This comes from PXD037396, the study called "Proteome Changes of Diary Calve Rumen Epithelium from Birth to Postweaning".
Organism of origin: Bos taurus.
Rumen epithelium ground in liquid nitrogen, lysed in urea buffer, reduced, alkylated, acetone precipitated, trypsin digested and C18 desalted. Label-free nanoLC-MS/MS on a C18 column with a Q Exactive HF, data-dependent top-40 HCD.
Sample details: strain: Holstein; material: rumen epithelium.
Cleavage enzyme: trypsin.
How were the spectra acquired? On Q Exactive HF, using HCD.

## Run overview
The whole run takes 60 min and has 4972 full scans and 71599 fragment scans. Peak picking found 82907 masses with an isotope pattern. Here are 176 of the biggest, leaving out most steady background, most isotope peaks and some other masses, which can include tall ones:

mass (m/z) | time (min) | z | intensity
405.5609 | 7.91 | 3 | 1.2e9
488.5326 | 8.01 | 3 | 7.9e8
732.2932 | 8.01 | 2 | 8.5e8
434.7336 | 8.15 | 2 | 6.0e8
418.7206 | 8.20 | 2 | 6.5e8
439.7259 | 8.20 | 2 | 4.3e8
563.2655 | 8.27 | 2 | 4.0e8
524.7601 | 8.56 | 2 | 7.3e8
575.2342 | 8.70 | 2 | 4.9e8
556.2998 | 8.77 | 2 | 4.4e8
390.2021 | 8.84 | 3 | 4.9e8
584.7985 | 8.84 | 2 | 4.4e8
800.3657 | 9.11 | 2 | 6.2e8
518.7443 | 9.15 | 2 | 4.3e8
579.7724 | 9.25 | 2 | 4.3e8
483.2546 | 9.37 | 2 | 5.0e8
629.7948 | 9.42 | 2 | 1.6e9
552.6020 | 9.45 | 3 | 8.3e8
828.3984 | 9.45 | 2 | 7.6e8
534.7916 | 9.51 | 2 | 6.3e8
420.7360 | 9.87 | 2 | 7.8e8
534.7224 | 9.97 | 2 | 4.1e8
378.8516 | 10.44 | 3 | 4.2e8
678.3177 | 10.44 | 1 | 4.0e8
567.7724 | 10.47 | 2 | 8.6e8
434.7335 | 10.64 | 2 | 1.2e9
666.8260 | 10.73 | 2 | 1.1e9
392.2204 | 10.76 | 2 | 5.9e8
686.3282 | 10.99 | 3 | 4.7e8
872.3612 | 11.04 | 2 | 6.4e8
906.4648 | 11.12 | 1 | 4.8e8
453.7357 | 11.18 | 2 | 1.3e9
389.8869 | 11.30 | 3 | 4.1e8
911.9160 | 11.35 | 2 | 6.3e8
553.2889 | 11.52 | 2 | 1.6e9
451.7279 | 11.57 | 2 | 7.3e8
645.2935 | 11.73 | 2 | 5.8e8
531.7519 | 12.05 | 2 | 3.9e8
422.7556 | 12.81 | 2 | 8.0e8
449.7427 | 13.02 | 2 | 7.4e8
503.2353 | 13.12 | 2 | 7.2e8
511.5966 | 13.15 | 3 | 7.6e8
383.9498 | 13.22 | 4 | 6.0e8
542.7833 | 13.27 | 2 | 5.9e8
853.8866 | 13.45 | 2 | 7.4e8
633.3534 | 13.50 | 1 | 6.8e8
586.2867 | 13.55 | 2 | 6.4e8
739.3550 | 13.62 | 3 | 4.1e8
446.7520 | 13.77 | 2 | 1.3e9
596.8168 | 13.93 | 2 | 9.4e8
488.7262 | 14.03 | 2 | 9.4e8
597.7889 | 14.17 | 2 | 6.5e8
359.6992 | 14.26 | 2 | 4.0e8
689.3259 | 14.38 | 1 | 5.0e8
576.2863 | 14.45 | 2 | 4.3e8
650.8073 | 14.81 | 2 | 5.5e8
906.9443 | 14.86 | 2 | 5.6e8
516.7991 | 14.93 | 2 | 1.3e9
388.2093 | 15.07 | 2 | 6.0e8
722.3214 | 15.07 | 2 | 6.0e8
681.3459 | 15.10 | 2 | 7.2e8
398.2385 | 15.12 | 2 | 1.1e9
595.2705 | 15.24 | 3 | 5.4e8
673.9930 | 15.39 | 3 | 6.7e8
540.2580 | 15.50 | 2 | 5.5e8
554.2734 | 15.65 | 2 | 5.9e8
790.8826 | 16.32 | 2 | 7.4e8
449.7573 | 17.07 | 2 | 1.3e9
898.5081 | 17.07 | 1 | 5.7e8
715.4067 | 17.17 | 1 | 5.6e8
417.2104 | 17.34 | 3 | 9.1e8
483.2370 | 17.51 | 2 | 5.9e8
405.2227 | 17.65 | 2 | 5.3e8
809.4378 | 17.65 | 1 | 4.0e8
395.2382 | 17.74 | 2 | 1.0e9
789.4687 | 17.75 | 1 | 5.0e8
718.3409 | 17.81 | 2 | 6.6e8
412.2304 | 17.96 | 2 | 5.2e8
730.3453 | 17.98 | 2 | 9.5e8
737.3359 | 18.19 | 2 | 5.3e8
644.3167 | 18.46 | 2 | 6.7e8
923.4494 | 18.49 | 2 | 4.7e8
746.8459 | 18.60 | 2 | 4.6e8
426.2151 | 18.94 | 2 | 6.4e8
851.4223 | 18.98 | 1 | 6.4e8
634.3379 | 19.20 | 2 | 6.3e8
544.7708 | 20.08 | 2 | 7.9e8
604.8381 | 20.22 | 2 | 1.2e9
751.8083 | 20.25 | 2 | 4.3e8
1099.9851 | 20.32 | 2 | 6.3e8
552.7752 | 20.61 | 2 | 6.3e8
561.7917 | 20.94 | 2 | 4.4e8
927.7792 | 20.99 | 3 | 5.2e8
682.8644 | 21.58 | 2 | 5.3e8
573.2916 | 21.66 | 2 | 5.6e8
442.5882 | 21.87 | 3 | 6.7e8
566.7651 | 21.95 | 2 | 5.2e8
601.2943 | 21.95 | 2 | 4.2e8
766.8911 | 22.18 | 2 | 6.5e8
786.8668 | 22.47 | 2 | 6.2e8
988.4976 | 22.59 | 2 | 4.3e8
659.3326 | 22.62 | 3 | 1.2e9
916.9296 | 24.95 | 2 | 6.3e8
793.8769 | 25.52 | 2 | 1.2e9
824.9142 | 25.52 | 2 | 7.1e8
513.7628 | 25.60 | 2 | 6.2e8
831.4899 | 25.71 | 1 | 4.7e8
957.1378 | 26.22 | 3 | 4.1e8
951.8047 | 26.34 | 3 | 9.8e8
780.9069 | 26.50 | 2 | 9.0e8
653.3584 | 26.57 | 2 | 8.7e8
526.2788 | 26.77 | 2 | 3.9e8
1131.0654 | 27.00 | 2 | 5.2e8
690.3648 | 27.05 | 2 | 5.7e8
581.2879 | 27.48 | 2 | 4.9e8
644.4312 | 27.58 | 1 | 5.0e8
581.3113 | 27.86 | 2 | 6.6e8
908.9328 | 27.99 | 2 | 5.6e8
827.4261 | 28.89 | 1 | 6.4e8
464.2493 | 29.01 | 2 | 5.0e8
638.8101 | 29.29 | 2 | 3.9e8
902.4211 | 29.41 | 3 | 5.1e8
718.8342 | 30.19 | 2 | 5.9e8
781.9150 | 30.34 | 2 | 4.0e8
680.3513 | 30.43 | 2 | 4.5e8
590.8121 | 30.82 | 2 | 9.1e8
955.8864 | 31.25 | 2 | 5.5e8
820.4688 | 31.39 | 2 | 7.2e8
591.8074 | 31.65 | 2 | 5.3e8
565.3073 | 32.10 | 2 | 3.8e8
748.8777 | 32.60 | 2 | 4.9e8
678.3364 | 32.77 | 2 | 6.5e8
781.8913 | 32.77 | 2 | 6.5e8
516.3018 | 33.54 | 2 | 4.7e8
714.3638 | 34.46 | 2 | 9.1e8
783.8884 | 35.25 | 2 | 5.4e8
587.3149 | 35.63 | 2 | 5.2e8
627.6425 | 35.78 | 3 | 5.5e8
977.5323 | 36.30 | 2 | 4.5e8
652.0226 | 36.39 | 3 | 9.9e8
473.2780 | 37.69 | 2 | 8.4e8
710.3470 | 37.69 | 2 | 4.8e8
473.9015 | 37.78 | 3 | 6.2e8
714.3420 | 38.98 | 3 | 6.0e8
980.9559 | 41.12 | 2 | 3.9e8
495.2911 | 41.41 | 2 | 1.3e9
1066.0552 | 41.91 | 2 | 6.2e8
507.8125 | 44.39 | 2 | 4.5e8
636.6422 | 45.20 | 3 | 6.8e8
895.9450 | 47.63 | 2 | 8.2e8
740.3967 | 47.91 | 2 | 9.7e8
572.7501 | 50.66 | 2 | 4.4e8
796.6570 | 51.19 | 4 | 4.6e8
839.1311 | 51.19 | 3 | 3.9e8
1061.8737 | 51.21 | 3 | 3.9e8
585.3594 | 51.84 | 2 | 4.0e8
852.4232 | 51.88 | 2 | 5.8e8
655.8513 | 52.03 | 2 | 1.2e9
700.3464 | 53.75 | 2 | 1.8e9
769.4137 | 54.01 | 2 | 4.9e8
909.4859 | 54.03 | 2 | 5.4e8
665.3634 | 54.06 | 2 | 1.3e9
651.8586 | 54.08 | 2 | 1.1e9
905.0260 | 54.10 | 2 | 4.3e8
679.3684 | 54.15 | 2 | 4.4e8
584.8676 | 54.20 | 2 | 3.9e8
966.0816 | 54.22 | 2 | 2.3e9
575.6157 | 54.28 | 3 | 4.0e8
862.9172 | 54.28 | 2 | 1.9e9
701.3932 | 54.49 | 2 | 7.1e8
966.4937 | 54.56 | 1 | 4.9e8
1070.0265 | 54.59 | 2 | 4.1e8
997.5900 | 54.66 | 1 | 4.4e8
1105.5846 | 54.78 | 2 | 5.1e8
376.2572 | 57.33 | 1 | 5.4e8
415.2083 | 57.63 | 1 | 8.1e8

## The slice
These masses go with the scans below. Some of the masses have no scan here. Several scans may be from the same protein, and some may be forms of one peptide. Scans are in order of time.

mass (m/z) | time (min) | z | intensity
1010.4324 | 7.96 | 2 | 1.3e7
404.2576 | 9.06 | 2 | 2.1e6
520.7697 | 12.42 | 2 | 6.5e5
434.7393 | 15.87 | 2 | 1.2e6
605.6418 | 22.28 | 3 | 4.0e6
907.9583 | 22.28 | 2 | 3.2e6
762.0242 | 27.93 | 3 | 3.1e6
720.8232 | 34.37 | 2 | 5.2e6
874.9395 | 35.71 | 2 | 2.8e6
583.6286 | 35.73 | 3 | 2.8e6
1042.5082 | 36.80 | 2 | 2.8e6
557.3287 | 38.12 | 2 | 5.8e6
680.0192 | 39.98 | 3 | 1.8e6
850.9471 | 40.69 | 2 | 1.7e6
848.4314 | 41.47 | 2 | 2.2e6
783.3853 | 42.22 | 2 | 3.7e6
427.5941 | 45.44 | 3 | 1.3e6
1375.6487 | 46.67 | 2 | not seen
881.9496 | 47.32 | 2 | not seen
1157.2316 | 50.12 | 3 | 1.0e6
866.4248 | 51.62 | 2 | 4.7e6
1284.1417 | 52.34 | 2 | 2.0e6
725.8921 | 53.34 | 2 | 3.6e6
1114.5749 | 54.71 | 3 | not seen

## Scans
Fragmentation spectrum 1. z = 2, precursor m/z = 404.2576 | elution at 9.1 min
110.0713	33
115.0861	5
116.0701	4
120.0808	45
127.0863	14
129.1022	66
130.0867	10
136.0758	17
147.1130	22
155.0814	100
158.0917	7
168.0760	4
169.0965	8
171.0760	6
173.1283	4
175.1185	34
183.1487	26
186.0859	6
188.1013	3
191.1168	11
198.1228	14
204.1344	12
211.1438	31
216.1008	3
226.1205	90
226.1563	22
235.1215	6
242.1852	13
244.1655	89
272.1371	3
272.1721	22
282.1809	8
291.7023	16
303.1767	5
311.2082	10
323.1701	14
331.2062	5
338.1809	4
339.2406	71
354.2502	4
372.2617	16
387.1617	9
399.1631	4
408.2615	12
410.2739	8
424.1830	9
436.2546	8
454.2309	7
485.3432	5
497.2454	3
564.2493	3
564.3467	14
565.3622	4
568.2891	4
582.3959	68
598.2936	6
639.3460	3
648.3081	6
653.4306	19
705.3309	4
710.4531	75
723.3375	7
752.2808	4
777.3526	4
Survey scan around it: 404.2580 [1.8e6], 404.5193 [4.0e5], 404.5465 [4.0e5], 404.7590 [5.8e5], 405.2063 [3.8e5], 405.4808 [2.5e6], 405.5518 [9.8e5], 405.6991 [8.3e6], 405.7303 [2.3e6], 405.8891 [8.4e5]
Top candidate: PGAPLKPK (0.90) or LPQKPPK (0.05)
Another sequence also explains some of the peaks.
Peaks accounted for under the best match: 147.1130 = y1; 244.1655 = y2; 372.2617 = y3; 485.3432 = y4; 582.3959 = y5; 291.7023 = y5(2+); 653.4306 = y6; 710.4531 = y7; 155.0814 = b2; 226.1205 = b3; 323.1701 = b4; 436.2546 = b5; 564.3467 = b6; 331.2062 = b7(2+); 129.1022 = y1-H2O; 130.0867 = y1-NH3; 226.1563 = y2-H2O; 354.2502 = y3-H2O; 565.3622 = y5-NH3; 127.0863 = a2; 198.1228 = a3; 408.2615 = a5; 169.0965 = internal AP; 183.1487 = internal PL-CO; 211.1438 = internal PL; 242.1852 = internal LK; 282.1809 = internal APL; 339.2406 = internal PLK; 410.2739 = internal APLK

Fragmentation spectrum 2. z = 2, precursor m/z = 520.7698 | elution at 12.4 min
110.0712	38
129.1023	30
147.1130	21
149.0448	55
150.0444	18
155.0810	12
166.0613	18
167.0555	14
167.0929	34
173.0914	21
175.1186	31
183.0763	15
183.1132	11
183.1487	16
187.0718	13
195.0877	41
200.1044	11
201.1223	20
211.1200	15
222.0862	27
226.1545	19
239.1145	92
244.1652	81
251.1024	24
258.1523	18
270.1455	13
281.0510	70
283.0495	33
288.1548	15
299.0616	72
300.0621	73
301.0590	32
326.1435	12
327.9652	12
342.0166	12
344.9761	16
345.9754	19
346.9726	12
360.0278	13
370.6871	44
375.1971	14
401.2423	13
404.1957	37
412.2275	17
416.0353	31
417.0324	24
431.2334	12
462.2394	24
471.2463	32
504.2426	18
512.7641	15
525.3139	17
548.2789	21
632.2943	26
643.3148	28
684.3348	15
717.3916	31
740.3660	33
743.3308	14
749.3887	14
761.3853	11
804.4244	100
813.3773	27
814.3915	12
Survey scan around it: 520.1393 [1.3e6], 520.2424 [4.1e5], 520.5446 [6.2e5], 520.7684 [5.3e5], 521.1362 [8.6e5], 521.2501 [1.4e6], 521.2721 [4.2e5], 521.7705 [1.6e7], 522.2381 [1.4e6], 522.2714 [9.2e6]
Top candidate: EADSILHQK (0.60) or something else (0.40)
Source protein: Transmembrane protease serine (LOC518437, E1BJM8), if the peptide is right
Peaks accounted for: 147.1130 = y1; 412.2275 = y3; 525.3139 = y4; 129.1023 = y1-H2O; 183.0763 = b2-H2O; 173.0914 = a2; 110.0712 = immonium H

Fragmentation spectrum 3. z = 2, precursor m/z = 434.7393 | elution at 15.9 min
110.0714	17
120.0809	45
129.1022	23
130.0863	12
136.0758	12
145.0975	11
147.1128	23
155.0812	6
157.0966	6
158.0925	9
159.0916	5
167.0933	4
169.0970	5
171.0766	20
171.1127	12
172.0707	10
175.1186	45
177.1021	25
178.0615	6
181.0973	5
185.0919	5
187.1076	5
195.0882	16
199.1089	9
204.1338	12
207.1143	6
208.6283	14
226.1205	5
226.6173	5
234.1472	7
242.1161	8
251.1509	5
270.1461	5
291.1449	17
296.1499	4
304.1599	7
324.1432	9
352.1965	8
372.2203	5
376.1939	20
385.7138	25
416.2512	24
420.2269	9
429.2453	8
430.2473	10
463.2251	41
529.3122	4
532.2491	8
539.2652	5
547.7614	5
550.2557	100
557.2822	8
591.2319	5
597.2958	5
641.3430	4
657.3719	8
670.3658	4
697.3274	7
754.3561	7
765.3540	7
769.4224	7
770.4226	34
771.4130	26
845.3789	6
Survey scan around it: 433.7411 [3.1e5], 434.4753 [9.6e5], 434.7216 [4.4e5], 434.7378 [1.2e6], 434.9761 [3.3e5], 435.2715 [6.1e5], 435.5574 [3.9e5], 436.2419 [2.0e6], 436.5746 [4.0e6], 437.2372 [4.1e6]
Top candidate: PTIHWSK (0.99)
Source protein: Basement membrane-specific heparan sulfate proteoglycan core protein (HSPG2, A0AAA9TDR0)
Peaks accounted for: 147.1128 = y1; 234.1472 = y2; 420.2269 = y3; 557.2822 = y4; 670.3658 = y5; 771.4130 = y6; 199.1089 = b2; 129.1022 = y1-H2O; 130.0863 = y1-NH3; 539.2652 = y4-H2O; 181.0973 = b2-H2O; 171.1127 = a2; 110.0714 = immonium H; 159.0916 = immonium W

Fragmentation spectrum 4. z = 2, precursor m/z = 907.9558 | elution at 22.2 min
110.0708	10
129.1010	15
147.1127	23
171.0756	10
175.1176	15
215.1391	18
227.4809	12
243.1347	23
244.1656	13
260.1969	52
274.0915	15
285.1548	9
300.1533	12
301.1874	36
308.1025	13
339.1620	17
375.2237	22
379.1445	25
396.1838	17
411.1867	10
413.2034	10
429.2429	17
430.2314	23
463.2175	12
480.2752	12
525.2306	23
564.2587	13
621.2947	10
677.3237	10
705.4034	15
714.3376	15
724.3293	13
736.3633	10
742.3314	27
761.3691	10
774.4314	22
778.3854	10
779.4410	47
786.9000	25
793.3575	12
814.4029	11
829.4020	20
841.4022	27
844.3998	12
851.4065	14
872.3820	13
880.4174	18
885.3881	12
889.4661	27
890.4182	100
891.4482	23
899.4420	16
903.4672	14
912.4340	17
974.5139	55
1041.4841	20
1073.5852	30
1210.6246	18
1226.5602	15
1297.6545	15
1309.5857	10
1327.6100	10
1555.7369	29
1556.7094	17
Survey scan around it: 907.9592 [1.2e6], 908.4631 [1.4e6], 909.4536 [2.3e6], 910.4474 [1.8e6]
Top candidate: IETSSSHVAEGQTLDLK (0.99)
Source protein: Basement membrane-specific heparan sulfate proteoglycan core protein (HSPG2, A0AAA9TDR0)
Peaks accounted for: 147.1127 = y1; 260.1969 = y2; 375.2237 = y3; 774.4314 = y7; 903.4672 = y8; 974.5139 = y9; 1073.5852 = y10; 1210.6246 = y11; 1297.6545 = y12; 736.3633 = y14(2+); 786.9000 = y15(2+); 851.4065 = y16(2+); 243.1347 = b2; 742.3314 = b7; 841.4022 = b8; 912.4340 = b9; 1041.4841 = b10; 1226.5602 = b12; 1327.6100 = b13; 1555.7369 = b15; 129.1010 = y1-H2O; 778.3854 = y15-NH3(2+); 413.2034 = b4-H2O; 724.3293 = b7-H2O; 1309.5857 = b13-H2O; 215.1391 = a2; 714.3376 = a7; 899.4420 = parent-NH3(2+); 300.1533 = internal VAE; 110.0708 = immonium H

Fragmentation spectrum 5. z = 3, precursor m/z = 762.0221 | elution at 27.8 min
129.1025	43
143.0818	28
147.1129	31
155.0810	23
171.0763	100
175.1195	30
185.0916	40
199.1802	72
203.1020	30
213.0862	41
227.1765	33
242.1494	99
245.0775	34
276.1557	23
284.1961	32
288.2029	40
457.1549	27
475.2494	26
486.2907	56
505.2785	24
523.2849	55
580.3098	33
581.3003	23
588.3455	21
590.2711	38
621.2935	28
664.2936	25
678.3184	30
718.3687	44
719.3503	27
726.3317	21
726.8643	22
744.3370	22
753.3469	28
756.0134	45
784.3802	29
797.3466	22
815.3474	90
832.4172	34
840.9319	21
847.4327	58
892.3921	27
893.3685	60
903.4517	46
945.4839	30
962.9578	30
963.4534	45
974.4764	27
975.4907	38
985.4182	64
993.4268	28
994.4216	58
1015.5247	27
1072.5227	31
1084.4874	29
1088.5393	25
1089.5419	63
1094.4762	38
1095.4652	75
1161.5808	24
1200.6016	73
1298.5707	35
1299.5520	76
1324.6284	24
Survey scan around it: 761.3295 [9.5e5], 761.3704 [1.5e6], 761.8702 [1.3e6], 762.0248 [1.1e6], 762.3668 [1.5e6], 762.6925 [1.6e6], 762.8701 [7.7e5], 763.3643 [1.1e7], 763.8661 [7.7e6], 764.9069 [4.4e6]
Top candidate: ETEDELDKYSENLKDAQEK (0.99)
Source protein: Tropomyosin alpha-4 chain (TPM4, A6QR15)
Peaks accounted for: 147.1129 = y1; 276.1557 = y2; 475.2494 = y4; 590.2711 = y5; 718.3687 = y6; 945.4839 = y8; 1161.5808 = y10; 581.3003 = y10(2+); 1324.6284 = y11; 726.8643 = y12(2+); 784.3802 = y13(2+); 840.9319 = y14(2+); 962.9578 = y16(2+); 129.1025 = y1-H2O; 832.4172 = y14-NH3(2+); 213.0862 = b2-H2O; 457.1549 = b4-H2O; 203.1020 = a2; 756.0134 = parent-H2O(3+); 963.4534 = y16(2+) isotope

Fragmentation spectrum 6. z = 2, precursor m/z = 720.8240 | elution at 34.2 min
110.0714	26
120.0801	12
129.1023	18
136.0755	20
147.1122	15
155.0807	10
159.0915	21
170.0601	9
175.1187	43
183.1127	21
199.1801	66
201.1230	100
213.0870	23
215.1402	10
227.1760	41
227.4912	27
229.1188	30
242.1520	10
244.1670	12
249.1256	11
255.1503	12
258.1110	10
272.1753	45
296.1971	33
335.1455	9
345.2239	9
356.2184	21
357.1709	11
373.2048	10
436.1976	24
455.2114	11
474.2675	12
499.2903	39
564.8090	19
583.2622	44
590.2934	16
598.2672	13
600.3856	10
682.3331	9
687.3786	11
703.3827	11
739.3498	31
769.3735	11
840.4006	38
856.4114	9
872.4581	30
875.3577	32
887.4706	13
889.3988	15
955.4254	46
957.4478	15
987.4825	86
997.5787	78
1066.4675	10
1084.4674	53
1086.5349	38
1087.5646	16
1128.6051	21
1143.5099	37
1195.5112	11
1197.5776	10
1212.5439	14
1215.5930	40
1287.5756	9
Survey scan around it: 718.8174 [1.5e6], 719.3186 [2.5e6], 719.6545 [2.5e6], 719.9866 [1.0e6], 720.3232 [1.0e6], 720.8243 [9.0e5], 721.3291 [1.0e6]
Top candidate: DLQEDTGVFTC(+57.02)R (0.99)
Source protein: Protein HP-20 homolog (Q2KIT0)
Peaks accounted for: 175.1187 = y1; 335.1455 = y2; 436.1976 = y3; 583.2622 = y4; 682.3331 = y5; 739.3498 = y6; 840.4006 = y7; 955.4254 = y8; 1084.4674 = y9; 1212.5439 = y10; 229.1188 = b2; 357.1709 = b3; 1066.4675 = y9-H2O; 1195.5112 = y10-NH3; 201.1230 = a2; 120.0801 = immonium F

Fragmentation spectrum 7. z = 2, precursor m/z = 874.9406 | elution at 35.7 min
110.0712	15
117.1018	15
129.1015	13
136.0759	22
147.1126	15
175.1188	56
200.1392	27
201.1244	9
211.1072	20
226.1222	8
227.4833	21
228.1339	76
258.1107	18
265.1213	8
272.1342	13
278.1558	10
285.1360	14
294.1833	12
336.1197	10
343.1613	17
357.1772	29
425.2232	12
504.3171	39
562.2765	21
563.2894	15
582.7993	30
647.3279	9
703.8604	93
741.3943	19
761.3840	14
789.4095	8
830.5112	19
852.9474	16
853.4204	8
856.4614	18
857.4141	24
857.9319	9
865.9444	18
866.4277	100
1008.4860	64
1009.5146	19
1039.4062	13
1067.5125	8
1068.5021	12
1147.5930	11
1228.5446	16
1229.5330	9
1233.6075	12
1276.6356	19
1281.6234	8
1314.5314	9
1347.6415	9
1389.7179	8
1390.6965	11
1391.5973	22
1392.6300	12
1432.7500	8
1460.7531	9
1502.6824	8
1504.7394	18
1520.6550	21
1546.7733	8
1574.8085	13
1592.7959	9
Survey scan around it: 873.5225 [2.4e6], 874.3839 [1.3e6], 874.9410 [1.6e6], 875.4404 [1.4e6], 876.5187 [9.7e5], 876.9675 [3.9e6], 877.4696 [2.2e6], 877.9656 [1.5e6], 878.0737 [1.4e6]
Top candidate: NLDIERPTYMNLNR (0.99)
Source protein: a variant or close relative of Tubulin alpha-1B chain (P81947)
Peaks accounted for: 175.1188 = y1; 647.3279 = y5; 1008.4860 = y8; 582.7993 = y9(2+); 703.8604 = y11(2+); 761.3840 = y12(2+); 228.1339 = b2; 343.1613 = b3; 741.3943 = b6; 1233.6075 = b10; 1347.6415 = b11; 272.1342 = y2-NH3; 1276.6356 = y10-NH3; 1389.7179 = y11-NH3; 1504.7394 = y12-NH3; 211.1072 = b2-NH3; 200.1392 = a2; 865.9444 = parent-H2O(2+); 866.4277 = parent-NH3(2+); 136.0759 = immonium Y

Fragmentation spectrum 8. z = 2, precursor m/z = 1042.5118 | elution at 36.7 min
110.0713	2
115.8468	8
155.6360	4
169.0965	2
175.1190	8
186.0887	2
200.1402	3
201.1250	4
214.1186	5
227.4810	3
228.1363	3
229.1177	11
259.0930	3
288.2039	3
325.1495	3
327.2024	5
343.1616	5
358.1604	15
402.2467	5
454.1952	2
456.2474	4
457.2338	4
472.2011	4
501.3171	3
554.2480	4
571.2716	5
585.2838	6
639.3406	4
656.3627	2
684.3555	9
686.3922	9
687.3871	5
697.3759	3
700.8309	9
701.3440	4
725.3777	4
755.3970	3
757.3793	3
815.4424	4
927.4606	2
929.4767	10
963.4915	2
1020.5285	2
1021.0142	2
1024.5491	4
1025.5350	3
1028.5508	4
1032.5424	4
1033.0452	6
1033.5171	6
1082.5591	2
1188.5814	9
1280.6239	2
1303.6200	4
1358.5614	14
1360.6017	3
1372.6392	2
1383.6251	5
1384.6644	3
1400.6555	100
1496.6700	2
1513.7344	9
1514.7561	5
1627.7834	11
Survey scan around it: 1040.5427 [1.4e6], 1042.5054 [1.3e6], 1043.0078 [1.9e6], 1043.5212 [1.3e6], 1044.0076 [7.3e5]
Top candidate: VEEVNLPDC(+57.02)VNEGQVQVR (0.99)
Source protein: Prostaglandin reductase 2 (PTGR2, Q32L99)
Peaks accounted for: 175.1190 = y1; 402.2467 = y3; 501.3171 = y4; 686.3922 = y6; 815.4424 = y7; 929.4767 = y8; 1028.5508 = y9; 1188.5814 = y10; 1303.6200 = y11; 1400.6555 = y12; 700.8309 = y12(2+); 1513.7344 = y13; 757.3793 = y13(2+); 1627.7834 = y14; 229.1177 = b2; 358.1604 = b3; 457.2338 = b4; 571.2716 = b5; 684.3555 = b6; 1383.6251 = y12-NH3; 554.2480 = b5-NH3; 201.1250 = a2; 656.3627 = a6; 1033.5171 = parent-H2O(2+); 186.0887 = internal GQ; 200.1402 = internal NL-CO; 214.1186 = internal VN; 228.1363 = internal NL; 259.0930 = internal EE; 325.1495 = internal EVN-H2O; 327.2024 = internal VNL; 343.1616 = internal EVN; 456.2474 = internal EVNL; 472.2011 = internal EEVN

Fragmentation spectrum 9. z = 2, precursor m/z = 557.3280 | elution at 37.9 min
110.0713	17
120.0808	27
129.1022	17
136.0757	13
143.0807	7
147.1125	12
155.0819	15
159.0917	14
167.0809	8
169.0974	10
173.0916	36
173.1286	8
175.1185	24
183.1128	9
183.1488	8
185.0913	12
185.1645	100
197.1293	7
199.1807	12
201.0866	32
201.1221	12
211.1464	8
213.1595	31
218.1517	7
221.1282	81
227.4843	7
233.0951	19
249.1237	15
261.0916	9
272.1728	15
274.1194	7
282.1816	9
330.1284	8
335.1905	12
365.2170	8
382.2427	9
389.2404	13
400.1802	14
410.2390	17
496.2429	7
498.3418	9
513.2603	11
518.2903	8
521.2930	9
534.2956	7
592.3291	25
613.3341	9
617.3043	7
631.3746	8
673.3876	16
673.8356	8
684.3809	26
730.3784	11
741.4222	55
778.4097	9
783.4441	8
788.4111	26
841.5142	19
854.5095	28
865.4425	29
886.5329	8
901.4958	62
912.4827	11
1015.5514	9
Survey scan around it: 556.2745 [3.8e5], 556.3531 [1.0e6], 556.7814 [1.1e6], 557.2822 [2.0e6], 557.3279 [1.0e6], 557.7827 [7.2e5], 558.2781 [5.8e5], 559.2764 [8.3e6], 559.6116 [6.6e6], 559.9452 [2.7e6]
Top candidate: VILDGNILEK (0.99)
Source protein: Prostaglandin reductase 2 (PTGR2, Q32L99)
Peaks accounted for: 147.1125 = y1; 389.2404 = y3; 673.3876 = y6; 788.4111 = y7; 901.4958 = y8; 213.1595 = b2; 129.1022 = y1-H2O; 185.1645 = a2; 400.1802 = internal LDGN
Further peaks fit a co-eluting peptide: TFSWASVTSK/2 at m/z 557.28, with 249.1237 = b2; 335.1905 = y3; 521.2930 = y5; 592.3291 = y6; 778.4097 = y7; 865.4425 = y8

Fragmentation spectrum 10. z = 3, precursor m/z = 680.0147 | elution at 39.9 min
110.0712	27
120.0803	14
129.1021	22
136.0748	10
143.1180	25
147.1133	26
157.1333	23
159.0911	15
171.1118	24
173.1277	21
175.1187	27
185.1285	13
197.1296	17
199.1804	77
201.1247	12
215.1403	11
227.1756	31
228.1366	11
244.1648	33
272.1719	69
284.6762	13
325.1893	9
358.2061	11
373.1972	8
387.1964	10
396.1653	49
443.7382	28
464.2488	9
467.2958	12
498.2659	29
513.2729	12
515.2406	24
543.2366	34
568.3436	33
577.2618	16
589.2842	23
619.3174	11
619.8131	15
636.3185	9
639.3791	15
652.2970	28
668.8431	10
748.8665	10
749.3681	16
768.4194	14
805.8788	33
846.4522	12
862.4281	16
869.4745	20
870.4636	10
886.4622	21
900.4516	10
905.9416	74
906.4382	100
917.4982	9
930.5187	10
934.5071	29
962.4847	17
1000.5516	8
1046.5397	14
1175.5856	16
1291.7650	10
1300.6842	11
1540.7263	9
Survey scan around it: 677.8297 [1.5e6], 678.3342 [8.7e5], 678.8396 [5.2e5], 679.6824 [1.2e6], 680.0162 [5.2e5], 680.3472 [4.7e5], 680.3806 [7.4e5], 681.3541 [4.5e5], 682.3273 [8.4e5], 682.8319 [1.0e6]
Top candidate: LLSLNC(+57.02)VPDRELEPEPR at M+1 (0.99)
Source protein: LOC788112 protein (LOC788112, A5PJH7)
Peaks accounted for: 175.1187 = y1; 272.1719 = y2; 498.2659 = y4; 513.2729 = y8(2+); 619.3174 = y10(2+); 668.8431 = y11(2+); 748.8665 = y12(2+); 805.8788 = y13(2+); 862.4281 = y14(2+); 905.9416 = y15(2+); 962.4847 = y16(2+); 227.1756 = b2; 199.1804 = a2; 749.3681 = y12(2+) isotope; 906.4382 = y15(2+) isotope

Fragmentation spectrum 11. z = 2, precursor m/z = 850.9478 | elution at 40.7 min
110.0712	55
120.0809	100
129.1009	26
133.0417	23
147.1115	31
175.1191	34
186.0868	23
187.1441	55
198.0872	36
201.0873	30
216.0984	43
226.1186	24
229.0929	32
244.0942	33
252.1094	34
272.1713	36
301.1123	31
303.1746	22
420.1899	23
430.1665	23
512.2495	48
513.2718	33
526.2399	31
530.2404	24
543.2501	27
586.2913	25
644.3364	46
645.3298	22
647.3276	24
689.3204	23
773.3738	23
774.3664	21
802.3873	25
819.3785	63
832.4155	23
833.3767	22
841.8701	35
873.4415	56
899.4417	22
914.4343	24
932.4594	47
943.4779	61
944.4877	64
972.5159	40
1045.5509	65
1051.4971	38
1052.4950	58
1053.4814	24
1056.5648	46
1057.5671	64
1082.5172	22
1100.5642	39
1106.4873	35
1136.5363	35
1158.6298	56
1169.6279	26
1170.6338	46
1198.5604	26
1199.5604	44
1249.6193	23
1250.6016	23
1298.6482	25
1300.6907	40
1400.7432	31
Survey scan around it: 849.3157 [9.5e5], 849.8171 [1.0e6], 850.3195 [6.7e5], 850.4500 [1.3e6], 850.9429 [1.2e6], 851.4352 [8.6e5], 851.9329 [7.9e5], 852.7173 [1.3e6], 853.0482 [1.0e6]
Top candidate: NNSNIILLGDSQGDLK (0.99)
Source protein: 5'-nucleotidase (LOC534181, A0A3Q1MUV7)
Peaks accounted for: 147.1115 = y1; 647.3276 = y6; 819.3785 = y8; 932.4594 = y9; 1045.5509 = y10; 1158.6298 = y11; 229.0929 = b2; 430.1665 = b4; 543.2501 = b5; 129.1009 = y1-H2O; 914.4343 = y9-H2O

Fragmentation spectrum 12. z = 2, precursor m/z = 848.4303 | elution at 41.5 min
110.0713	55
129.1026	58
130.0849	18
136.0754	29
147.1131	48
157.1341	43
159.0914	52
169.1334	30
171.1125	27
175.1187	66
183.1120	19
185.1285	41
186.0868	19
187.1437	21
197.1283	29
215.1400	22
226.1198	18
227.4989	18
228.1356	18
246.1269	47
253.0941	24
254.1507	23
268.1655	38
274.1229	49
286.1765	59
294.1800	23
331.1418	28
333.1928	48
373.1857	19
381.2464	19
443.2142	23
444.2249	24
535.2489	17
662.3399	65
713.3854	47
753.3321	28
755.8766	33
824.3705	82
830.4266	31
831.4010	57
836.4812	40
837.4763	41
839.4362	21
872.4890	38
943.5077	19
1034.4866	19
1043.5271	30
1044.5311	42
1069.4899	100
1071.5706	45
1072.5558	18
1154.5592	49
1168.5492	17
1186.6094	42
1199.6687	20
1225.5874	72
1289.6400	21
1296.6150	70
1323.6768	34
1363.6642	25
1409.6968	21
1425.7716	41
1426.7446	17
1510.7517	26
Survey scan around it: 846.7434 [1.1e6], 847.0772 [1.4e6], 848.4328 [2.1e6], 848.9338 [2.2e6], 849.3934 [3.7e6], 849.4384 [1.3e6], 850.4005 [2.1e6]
Top candidate: C(+57.02)LVHDGAAPISLEWK (0.99)
Source protein: Basement membrane-specific heparan sulfate proteoglycan core protein (HSPG2, A0AAA9TDR0)
Peaks accounted for: 147.1131 = y1; 333.1928 = y2; 662.3399 = y5; 872.4890 = y7; 943.5077 = y8; 1071.5706 = y10; 1186.6094 = y11; 1323.6768 = y12; 274.1229 = b2; 373.1857 = b3; 753.3321 = b7; 824.3705 = b8; 1363.6642 = b13; 129.1026 = y1-H2O; 130.0849 = y1-NH3; 444.2249 = y3-H2O; 246.1269 = a2; 839.4362 = parent-H2O(2+); 110.0713 = immonium H; 159.0914 = immonium W

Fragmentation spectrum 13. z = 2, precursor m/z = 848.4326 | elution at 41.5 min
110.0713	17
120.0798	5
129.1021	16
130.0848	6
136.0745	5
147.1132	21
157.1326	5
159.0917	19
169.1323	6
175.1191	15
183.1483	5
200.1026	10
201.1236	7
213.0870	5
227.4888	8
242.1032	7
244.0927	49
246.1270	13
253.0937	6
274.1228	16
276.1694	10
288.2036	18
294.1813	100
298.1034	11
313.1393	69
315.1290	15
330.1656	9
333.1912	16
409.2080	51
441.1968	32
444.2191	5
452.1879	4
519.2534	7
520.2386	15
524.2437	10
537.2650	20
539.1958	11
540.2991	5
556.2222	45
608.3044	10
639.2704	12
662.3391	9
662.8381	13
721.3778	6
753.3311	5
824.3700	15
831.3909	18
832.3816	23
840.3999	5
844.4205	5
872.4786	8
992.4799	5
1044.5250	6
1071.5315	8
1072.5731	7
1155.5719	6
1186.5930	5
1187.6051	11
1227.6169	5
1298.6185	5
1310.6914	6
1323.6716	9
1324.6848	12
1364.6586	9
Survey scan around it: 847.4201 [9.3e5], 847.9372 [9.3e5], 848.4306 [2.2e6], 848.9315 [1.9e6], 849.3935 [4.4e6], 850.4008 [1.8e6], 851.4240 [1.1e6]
Same precursor as scan 12 and at about the same time. Recurring here: scan 12's b7, b8, y1, y2, y5, y7, y11 and y12.
Top candidate: C(+57.02)LVHDGAAPISLEWK (0.99)
Source protein: Basement membrane-specific heparan sulfate proteoglycan core protein (HSPG2, A0AAA9TDR0)
Peaks accounted for: 147.1132 = y1; 333.1912 = y2; 662.3391 = y5; 872.4786 = y7; 1186.5930 = y11; 1323.6716 = y12; 274.1228 = b2; 753.3311 = b7; 824.3700 = b8; 129.1021 = y1-H2O; 130.0848 = y1-NH3; 444.2191 = y3-H2O; 246.1270 = a2; 110.0713 = immonium H; 159.0917 = immonium W; 1324.6848 = y12 isotope

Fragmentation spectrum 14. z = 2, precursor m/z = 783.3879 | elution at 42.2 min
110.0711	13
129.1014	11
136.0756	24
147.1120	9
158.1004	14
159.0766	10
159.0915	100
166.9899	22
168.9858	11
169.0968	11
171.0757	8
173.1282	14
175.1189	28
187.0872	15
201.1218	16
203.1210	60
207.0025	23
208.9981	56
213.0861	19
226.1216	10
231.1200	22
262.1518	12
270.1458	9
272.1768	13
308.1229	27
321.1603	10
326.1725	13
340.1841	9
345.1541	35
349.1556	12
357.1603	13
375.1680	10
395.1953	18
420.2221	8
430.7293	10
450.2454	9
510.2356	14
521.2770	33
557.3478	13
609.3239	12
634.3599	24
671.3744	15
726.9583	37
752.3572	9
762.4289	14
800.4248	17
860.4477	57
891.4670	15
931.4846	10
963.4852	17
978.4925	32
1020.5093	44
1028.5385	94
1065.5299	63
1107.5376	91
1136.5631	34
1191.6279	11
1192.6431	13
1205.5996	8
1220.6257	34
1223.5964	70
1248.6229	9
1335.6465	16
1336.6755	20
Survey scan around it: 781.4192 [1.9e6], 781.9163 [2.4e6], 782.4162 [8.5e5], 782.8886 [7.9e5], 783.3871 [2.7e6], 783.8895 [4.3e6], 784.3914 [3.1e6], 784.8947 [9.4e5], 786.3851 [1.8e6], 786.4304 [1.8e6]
Top candidate: MVSGYPAPEITWSK (0.99)
Source protein: Basement membrane-specific heparan sulfate proteoglycan core protein (HSPG2, A0AAA9TDR0)
Peaks accounted for: 147.1120 = y1; 420.2221 = y3; 521.2770 = y4; 634.3599 = y5; 860.4477 = y7; 430.7293 = y7(2+); 931.4846 = y8; 1028.5385 = y9; 1248.6229 = y11; 1335.6465 = y12; 231.1200 = b2; 375.1680 = b4; 129.1014 = y1-H2O; 357.1603 = b4-H2O; 203.1210 = a2; 308.1229 = internal SGY; 340.1841 = internal PEI; 609.3239 = internal PAPEIT; 136.0756 = immonium Y; 159.0915 = immonium W

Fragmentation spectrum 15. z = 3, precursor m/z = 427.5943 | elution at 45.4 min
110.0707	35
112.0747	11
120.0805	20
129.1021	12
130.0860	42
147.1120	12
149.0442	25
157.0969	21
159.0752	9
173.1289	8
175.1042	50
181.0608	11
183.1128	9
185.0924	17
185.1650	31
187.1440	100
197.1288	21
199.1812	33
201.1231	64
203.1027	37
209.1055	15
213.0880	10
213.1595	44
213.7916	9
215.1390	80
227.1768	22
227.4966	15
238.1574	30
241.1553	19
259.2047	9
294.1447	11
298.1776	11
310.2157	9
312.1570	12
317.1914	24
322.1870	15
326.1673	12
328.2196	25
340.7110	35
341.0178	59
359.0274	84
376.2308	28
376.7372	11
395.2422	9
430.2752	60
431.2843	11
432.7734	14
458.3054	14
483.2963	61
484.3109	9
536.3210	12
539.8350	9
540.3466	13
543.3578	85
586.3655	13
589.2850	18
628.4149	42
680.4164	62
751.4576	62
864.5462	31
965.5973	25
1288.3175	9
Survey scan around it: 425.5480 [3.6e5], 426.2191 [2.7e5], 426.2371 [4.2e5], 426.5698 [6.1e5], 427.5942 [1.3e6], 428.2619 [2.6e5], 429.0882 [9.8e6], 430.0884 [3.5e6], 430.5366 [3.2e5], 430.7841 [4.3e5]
Top candidate: TTITLAHLLAAR (0.99)
Source protein: Family with sequence similarity 98 member B (FAM98B, A0AAA9T5P2)
Peaks accounted for: 317.1914 = y3; 430.2752 = y4; 543.3578 = y5; 680.4164 = y6; 340.7110 = y6(2+); 751.4576 = y7; 376.2308 = y7(2+); 864.5462 = y8; 432.7734 = y8(2+); 965.5973 = y9; 483.2963 = y9(2+); 539.8350 = y10(2+); 203.1027 = b2; 185.0924 = b2-H2O; 298.1776 = b3-H2O; 322.1870 = internal LAH; 328.2196 = internal ITL; 110.0707 = immonium H

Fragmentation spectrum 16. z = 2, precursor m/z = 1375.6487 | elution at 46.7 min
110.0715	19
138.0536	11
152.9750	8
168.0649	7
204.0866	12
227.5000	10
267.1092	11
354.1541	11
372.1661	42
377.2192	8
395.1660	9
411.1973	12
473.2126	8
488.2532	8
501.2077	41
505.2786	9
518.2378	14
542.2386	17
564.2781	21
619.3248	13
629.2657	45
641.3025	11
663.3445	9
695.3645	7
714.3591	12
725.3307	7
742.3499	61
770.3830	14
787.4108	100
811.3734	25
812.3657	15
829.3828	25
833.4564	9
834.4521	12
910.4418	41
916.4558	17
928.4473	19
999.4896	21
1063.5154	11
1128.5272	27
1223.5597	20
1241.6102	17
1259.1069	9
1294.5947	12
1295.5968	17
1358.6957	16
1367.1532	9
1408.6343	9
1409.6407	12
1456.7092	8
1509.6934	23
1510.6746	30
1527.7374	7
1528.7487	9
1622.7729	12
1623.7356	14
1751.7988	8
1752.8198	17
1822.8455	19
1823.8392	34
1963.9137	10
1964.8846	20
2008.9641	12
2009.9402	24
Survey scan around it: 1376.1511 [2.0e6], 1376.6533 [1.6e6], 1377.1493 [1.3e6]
Top candidate: AYHEQLSVAEITNAC(+57.02)FEPANQMVK (0.99)
Source protein: Tubulin alpha-1B chain (P81947) (or a close relative)
Peaks accounted for: 377.2192 = y3; 505.2786 = y4; 619.3248 = y5; 787.4108 = y7; 916.4558 = y8; 1063.5154 = y9; 1223.5597 = y10; 1294.5947 = y11; 1408.6343 = y12; 1509.6934 = y13; 1622.7729 = y14; 1751.7988 = y15; 1822.8455 = y16; 2008.9641 = y18; 372.1661 = b3; 501.2077 = b4; 629.2657 = b5; 742.3499 = b6; 829.3828 = b7; 928.4473 = b8; 999.4896 = b9; 1128.5272 = b10; 1241.6102 = b11; 1456.7092 = b13; 1527.7374 = b14; 1963.9137 = b17; 488.2532 = y4-NH3; 770.3830 = y7-NH3; 354.1541 = b3-H2O; 725.3307 = b6-NH3; 811.3734 = b7-H2O; 812.3657 = b7-NH3; 910.4418 = b8-H2O; 473.2126 = a4; 714.3591 = a6; 1367.1532 = parent-NH3(2+); 267.1092 = internal HE; 395.1660 = internal HEQ; 411.1973 = internal PANQ; 542.2386 = internal PANQM; 641.3025 = internal PANQMV; 110.0715 = immonium H; 1295.5968 = y11 isotope; 1409.6407 = y12 isotope; 1528.7487 = b14 isotope; 1823.8392 = y16 isotope

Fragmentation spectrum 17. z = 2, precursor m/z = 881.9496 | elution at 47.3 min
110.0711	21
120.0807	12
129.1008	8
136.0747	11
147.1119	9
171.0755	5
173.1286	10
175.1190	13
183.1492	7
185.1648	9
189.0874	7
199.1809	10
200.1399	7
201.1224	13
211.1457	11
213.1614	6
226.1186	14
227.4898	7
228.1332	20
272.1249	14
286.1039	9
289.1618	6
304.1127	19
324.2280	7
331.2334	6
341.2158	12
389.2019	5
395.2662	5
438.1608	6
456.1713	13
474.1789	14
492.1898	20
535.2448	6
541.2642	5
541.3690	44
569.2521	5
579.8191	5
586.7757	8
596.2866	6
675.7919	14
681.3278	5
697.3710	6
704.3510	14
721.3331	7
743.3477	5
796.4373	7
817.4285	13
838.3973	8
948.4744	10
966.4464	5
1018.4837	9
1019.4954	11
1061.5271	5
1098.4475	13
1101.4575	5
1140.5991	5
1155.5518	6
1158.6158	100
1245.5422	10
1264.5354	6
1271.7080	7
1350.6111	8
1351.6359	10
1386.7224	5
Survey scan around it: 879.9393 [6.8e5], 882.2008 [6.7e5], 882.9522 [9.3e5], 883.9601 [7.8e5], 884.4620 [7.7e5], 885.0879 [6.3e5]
Top candidate: STTSDIPLMLNQVESK (0.99)
Source protein: Family with sequence similarity 98 member B (FAM98B, A0AAA9T5P2)
Peaks accounted for: 147.1119 = y1; 704.3510 = y6; 817.4285 = y7; 948.4744 = y8; 1158.6158 = y10; 579.8191 = y10(2+); 1271.7080 = y11; 1386.7224 = y12; 189.0874 = b2; 492.1898 = b5; 129.1008 = y1-H2O; 1140.5991 = y10-H2O; 171.0755 = b2-H2O; 272.1249 = b3-H2O; 474.1789 = b5-H2O; 1155.5518 = b11-H2O; 286.1039 = internal TSD-H2O; 304.1127 = internal TSD; 324.2280 = internal IPL; 697.3710 = internal PLMLNQ

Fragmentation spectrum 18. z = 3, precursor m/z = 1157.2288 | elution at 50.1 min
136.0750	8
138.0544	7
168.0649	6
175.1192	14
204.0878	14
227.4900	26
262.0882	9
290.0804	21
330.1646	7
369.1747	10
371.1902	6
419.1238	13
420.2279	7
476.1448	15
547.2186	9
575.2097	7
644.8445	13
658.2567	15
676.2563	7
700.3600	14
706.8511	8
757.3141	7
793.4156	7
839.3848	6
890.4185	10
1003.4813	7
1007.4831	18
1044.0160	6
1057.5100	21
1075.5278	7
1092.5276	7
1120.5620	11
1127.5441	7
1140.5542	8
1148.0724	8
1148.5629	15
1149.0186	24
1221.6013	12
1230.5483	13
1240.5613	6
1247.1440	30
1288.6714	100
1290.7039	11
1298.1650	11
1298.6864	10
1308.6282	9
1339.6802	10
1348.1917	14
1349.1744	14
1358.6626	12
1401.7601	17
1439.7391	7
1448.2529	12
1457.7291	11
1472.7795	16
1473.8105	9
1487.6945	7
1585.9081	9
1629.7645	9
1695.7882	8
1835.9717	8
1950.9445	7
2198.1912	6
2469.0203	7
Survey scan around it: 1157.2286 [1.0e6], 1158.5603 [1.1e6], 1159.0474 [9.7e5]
Top candidate: C(+57.02)EEGVTVTTPSLSGTDSYLALPALTNTHHELR (0.90)
Source protein: Basement membrane-specific heparan sulfate proteoglycan core protein (HSPG2, A0AAA9TDR0)
Peaks accounted for: 175.1192 = y1; 1007.4831 = y8; 1288.6714 = y11; 644.8445 = y11(2+); 1401.7601 = y12; 1472.7795 = y13; 1585.9081 = y14; 1835.9717 = y16; 1247.1440 = y23(2+); 1348.1917 = y25(2+); 1448.2529 = y27(2+); 290.0804 = b2; 419.1238 = b3; 476.1448 = b4; 575.2097 = b5; 676.2563 = b6; 1339.6802 = y25-NH3(2+); 1439.7391 = y27-NH3(2+); 658.2567 = b6-H2O; 757.3141 = b7-H2O; 262.0882 = a2; 547.2186 = a5; 136.0750 = immonium Y

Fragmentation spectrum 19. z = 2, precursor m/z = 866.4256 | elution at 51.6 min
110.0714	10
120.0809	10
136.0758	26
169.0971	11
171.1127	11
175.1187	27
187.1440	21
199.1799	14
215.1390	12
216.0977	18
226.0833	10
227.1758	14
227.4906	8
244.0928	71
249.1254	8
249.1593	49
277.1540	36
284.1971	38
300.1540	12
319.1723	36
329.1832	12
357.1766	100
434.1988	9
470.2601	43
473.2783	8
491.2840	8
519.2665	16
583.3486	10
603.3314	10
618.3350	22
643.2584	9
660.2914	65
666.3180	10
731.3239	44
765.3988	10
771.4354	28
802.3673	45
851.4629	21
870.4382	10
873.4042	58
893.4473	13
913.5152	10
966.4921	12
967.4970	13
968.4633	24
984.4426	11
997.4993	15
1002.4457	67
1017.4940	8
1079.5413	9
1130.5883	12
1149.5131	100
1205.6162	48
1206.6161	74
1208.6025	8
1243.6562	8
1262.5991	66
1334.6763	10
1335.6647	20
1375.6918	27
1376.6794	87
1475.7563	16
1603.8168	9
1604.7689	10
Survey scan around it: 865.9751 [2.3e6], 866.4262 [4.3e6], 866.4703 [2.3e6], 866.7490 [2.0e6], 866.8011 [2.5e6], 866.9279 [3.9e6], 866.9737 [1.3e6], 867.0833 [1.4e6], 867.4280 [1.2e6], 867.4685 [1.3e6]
Top candidate: NELLLFEAAAPEDSGR (0.99)
Source protein: Basement membrane-specific heparan sulfate proteoglycan core protein (HSPG2, A0AAA9TDR0)
Peaks accounted for: 175.1187 = y1; 319.1723 = y3; 434.1988 = y4; 660.2914 = y6; 731.3239 = y7; 802.3673 = y8; 873.4042 = y9; 1002.4457 = y10; 1149.5131 = y11; 1262.5991 = y12; 1375.6918 = y13; 244.0928 = b2; 357.1766 = b3; 470.2601 = b4; 583.3486 = b5; 984.4426 = y10-H2O; 226.0833 = b2-H2O; 216.0977 = a2; 329.1832 = a3; 169.0971 = internal AP; 199.1799 = internal LL-CO; 227.1758 = internal LL; 120.0809 = immonium F
Further peaks fit a co-eluting peptide: IYITLPGVHQVPAESVQVNFTER/3 at m/z 866.46, with 277.1540 = b2; 491.2840 = b4; 666.3180 = y5; 893.4473 = y7; 1079.5413 = y9; 1376.6794 = y12; 1475.7563 = y13

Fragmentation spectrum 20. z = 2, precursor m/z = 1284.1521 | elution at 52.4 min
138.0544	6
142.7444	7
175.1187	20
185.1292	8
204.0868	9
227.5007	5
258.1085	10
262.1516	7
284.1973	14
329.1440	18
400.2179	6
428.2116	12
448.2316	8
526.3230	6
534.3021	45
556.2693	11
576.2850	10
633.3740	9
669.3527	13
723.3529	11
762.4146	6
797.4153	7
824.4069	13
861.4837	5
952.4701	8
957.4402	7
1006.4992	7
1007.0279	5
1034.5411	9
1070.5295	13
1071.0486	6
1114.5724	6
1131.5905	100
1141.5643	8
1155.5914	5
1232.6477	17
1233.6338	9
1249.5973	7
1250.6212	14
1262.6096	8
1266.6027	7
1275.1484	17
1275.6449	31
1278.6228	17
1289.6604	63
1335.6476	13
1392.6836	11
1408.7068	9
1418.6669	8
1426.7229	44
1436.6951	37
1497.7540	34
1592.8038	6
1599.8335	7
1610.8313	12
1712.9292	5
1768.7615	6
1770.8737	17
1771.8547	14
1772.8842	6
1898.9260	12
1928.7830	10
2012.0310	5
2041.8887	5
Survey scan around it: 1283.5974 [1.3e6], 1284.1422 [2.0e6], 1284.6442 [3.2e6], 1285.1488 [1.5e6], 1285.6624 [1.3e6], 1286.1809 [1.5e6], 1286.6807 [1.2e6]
Top candidate: AGEAVQLQC(+57.02)LAHGTPPLTFQWSR (0.99)
Source protein: Basement membrane-specific heparan sulfate proteoglycan core protein (HSPG2, A0AAA9TDR0)
Peaks accounted for: 175.1187 = y1; 262.1516 = y2; 448.2316 = y3; 576.2850 = y4; 723.3529 = y5; 824.4069 = y6; 1034.5411 = y8; 1131.5905 = y9; 1232.6477 = y10; 1289.6604 = y11; 1426.7229 = y12; 1497.7540 = y13; 1610.8313 = y14; 1770.8737 = y15; 1898.9260 = y16; 2012.0310 = y17; 1006.4992 = y17(2+); 1155.5914 = y20(2+); 258.1085 = b3; 329.1440 = b4; 428.2116 = b5; 556.2693 = b6; 669.3527 = b7; 797.4153 = b8; 957.4402 = b9; 1070.5295 = b10; 1141.5643 = b11; 1278.6228 = b12; 1335.6476 = b13; 1436.6951 = b14; 1114.5724 = y9-NH3; 1408.7068 = y12-H2O; 1418.6669 = b14-H2O; 400.2179 = a5; 1250.6212 = a12; 1275.1484 = parent-H2O(2+); 1275.6449 = parent-NH3(2+)
Further peaks fit a co-eluting peptide: ALVLELC(+57.02)C(+57.02)NDESGEDVEVPYVR/2 at m/z 1283.59, with 185.1292 = b2; 284.1973 = b3; 526.3230 = b5; 534.3021 = y4; 633.3740 = y5; 762.4146 = y6; 861.4837 = y7; 1249.5973 = y11

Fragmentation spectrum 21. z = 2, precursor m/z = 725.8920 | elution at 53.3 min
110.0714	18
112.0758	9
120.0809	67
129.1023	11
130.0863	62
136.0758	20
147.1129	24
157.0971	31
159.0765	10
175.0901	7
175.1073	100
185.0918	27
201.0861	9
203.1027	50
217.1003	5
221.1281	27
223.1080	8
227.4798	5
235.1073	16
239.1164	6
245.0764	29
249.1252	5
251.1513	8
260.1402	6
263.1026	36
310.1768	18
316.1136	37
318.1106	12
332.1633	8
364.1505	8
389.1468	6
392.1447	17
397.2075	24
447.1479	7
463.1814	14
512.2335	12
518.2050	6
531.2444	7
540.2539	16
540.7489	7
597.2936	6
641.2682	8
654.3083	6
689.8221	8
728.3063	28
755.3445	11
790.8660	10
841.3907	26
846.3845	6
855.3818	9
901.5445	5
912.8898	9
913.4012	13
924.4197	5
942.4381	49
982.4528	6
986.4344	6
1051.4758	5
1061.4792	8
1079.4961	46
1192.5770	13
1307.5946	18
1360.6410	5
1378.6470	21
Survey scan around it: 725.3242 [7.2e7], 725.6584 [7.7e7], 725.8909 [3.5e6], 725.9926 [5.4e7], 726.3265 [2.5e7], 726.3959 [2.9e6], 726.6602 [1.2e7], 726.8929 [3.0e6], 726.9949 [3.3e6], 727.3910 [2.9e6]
Top candidate: GLSYEEIVTQALK (0.30) or something else (0.70)
Source protein: LOC788112 protein (LOC788112, A5PJH7), if the peptide is right
Peaks accounted for: 147.1129 = y1; 901.5445 = y8; 129.1023 = y1-H2O; 130.0863 = y1-NH3; 136.0758 = immonium Y
Further peaks fit a co-eluting peptide: TTFDEAMADLHTLSEDSYK/3 at m/z 725.32, with 203.1027 = b2; 310.1768 = y2; 397.2075 = y3; 512.2335 = y4; 728.3063 = y6; 841.3907 = y7; 942.4381 = y8; 1079.4961 = y9; 1192.5770 = y10; 1378.6470 = y12

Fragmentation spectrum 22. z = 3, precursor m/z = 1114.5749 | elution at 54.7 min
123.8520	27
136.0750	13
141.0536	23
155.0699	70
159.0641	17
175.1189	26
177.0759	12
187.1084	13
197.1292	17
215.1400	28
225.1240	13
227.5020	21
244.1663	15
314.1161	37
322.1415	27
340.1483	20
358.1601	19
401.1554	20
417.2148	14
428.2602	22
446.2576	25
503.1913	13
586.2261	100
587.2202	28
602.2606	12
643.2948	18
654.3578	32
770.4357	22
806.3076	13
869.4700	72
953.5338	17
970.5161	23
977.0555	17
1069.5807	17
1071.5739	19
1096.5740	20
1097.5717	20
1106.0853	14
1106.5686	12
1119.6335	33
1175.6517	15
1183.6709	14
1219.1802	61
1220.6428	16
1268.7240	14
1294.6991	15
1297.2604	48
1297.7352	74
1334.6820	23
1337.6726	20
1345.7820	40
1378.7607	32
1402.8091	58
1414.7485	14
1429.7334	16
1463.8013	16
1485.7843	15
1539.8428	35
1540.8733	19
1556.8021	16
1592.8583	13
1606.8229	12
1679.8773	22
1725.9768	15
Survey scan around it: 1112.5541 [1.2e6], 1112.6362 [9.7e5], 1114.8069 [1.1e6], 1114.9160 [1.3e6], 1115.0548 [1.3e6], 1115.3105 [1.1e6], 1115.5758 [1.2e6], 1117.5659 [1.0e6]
Top candidate: C(+39.99)VASNAYGVAQSVVNLSVHGPPVVSVLPEGPVR (0.70) or something else (0.30)
Source protein: Basement membrane-specific heparan sulfate proteoglycan core protein (HSPG2, A0AAA9TDR0), if the peptide is right
Peaks accounted for: 175.1189 = y1; 428.2602 = y4; 654.3578 = y6; 953.5338 = y9; 1345.7820 = y13; 1402.8091 = y14; 1539.8428 = y15; 770.4357 = y15(2+); 1725.9768 = y17; 977.0555 = y19(2+); 1119.6335 = y22(2+); 1183.6709 = y23(2+); 1219.1802 = y24(2+); 1268.7240 = y25(2+); 1378.7607 = y27(2+); 314.1161 = b3; 401.1554 = b4; 586.2261 = b6; 806.3076 = b8; 136.0750 = immonium Y

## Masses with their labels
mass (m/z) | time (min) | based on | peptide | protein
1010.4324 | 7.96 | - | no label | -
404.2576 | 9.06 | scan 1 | PGAPLKPK | -
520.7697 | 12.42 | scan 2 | EADSILHQK (uncertain) | Transmembrane protease serine (E1BJM8), if the peptide is right
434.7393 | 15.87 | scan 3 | PTIHWSK | HSPG2
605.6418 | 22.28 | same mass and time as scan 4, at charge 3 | IETSSSHVAEGQTLDLK | HSPG2
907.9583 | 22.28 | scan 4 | IETSSSHVAEGQTLDLK | HSPG2
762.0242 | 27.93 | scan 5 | ETEDELDKYSENLKDAQEK | TPM4
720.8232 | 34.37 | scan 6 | DLQEDTGVFTC(+57.02)R | Protein HP-20 homolog (Q2KIT0)
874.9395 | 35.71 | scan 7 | NLDIERPTYMNLNR | a variant or close relative of Tubulin alpha-1B chain (P81947)
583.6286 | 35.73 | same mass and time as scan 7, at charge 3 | NLDIERPTYMNLNR | a variant or close relative of Tubulin alpha-1B chain (P81947)
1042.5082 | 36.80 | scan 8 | VEEVNLPDC(+57.02)VNEGQVQVR | PTGR2
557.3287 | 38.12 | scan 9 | VILDGNILEK | PTGR2
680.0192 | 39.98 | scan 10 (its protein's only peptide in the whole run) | LLSLNC(+57.02)VPDRELEPEPR at M+1 | LOC788112 protein (A5PJH7) (rests on one peptide)
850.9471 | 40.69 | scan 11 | NNSNIILLGDSQGDLK | 5'-nucleotidase (A0A3Q1MUV7)
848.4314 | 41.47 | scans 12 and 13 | C(+57.02)LVHDGAAPISLEWK | HSPG2
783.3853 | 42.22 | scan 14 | MVSGYPAPEITWSK | HSPG2
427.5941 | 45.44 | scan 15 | TTITLAHLLAAR | FAM98B
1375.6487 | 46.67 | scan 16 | AYHEQLSVAEITNAC(+57.02)FEPANQMVK | Tubulin alpha-1B chain (P81947) (or a close relative)
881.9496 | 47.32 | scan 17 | STTSDIPLMLNQVESK | FAM98B
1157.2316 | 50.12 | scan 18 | C(+57.02)EEGVTVTTPSLSGTDSYLALPALTNTHHELR | HSPG2
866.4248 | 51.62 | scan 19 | NELLLFEAAAPEDSGR | HSPG2
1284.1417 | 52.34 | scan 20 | AGEAVQLQC(+57.02)LAHGTPPLTFQWSR | HSPG2
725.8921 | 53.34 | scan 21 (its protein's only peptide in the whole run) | GLSYEEIVTQALK (only a guess) | LOC788112 protein (A5PJH7), if the peptide is right (rests on one peptide)
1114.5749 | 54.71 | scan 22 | C(+39.99)VASNAYGVAQSVVNLSVHGPPVVSVLPEGPVR (uncertain) | HSPG2, if the peptide is right

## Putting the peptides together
- Scans 3, 4, 12, 13, 14, 18, 19 and 20: 7 peptides of Basement membrane-specific heparan sulfate proteoglycan core protein (HSPG2, A0AAA9TDR0). These scans cover residues 2842-2858, 3054-3068, 3251-3257, 3322-3344, 3357-3372, 3607-3620 and 3931-3962 of its 4401 residues. Scan 22 may belong here too.
- Scans 7 and 16: 2 peptides of Tubulin alpha-1B chain (P81947) or of its close relatives.
- Scans 8 and 9: 2 peptides of Prostaglandin reductase 2 (PTGR2, Q32L99). These scans cover residues 25-42 and 107-116 of its 351 residues.
- Scans 15 and 17: 2 peptides of Family with sequence similarity 98 member B (FAM98B, A0AAA9T5P2). These scans cover residues 162-177 and 264-275 of its 422 residues.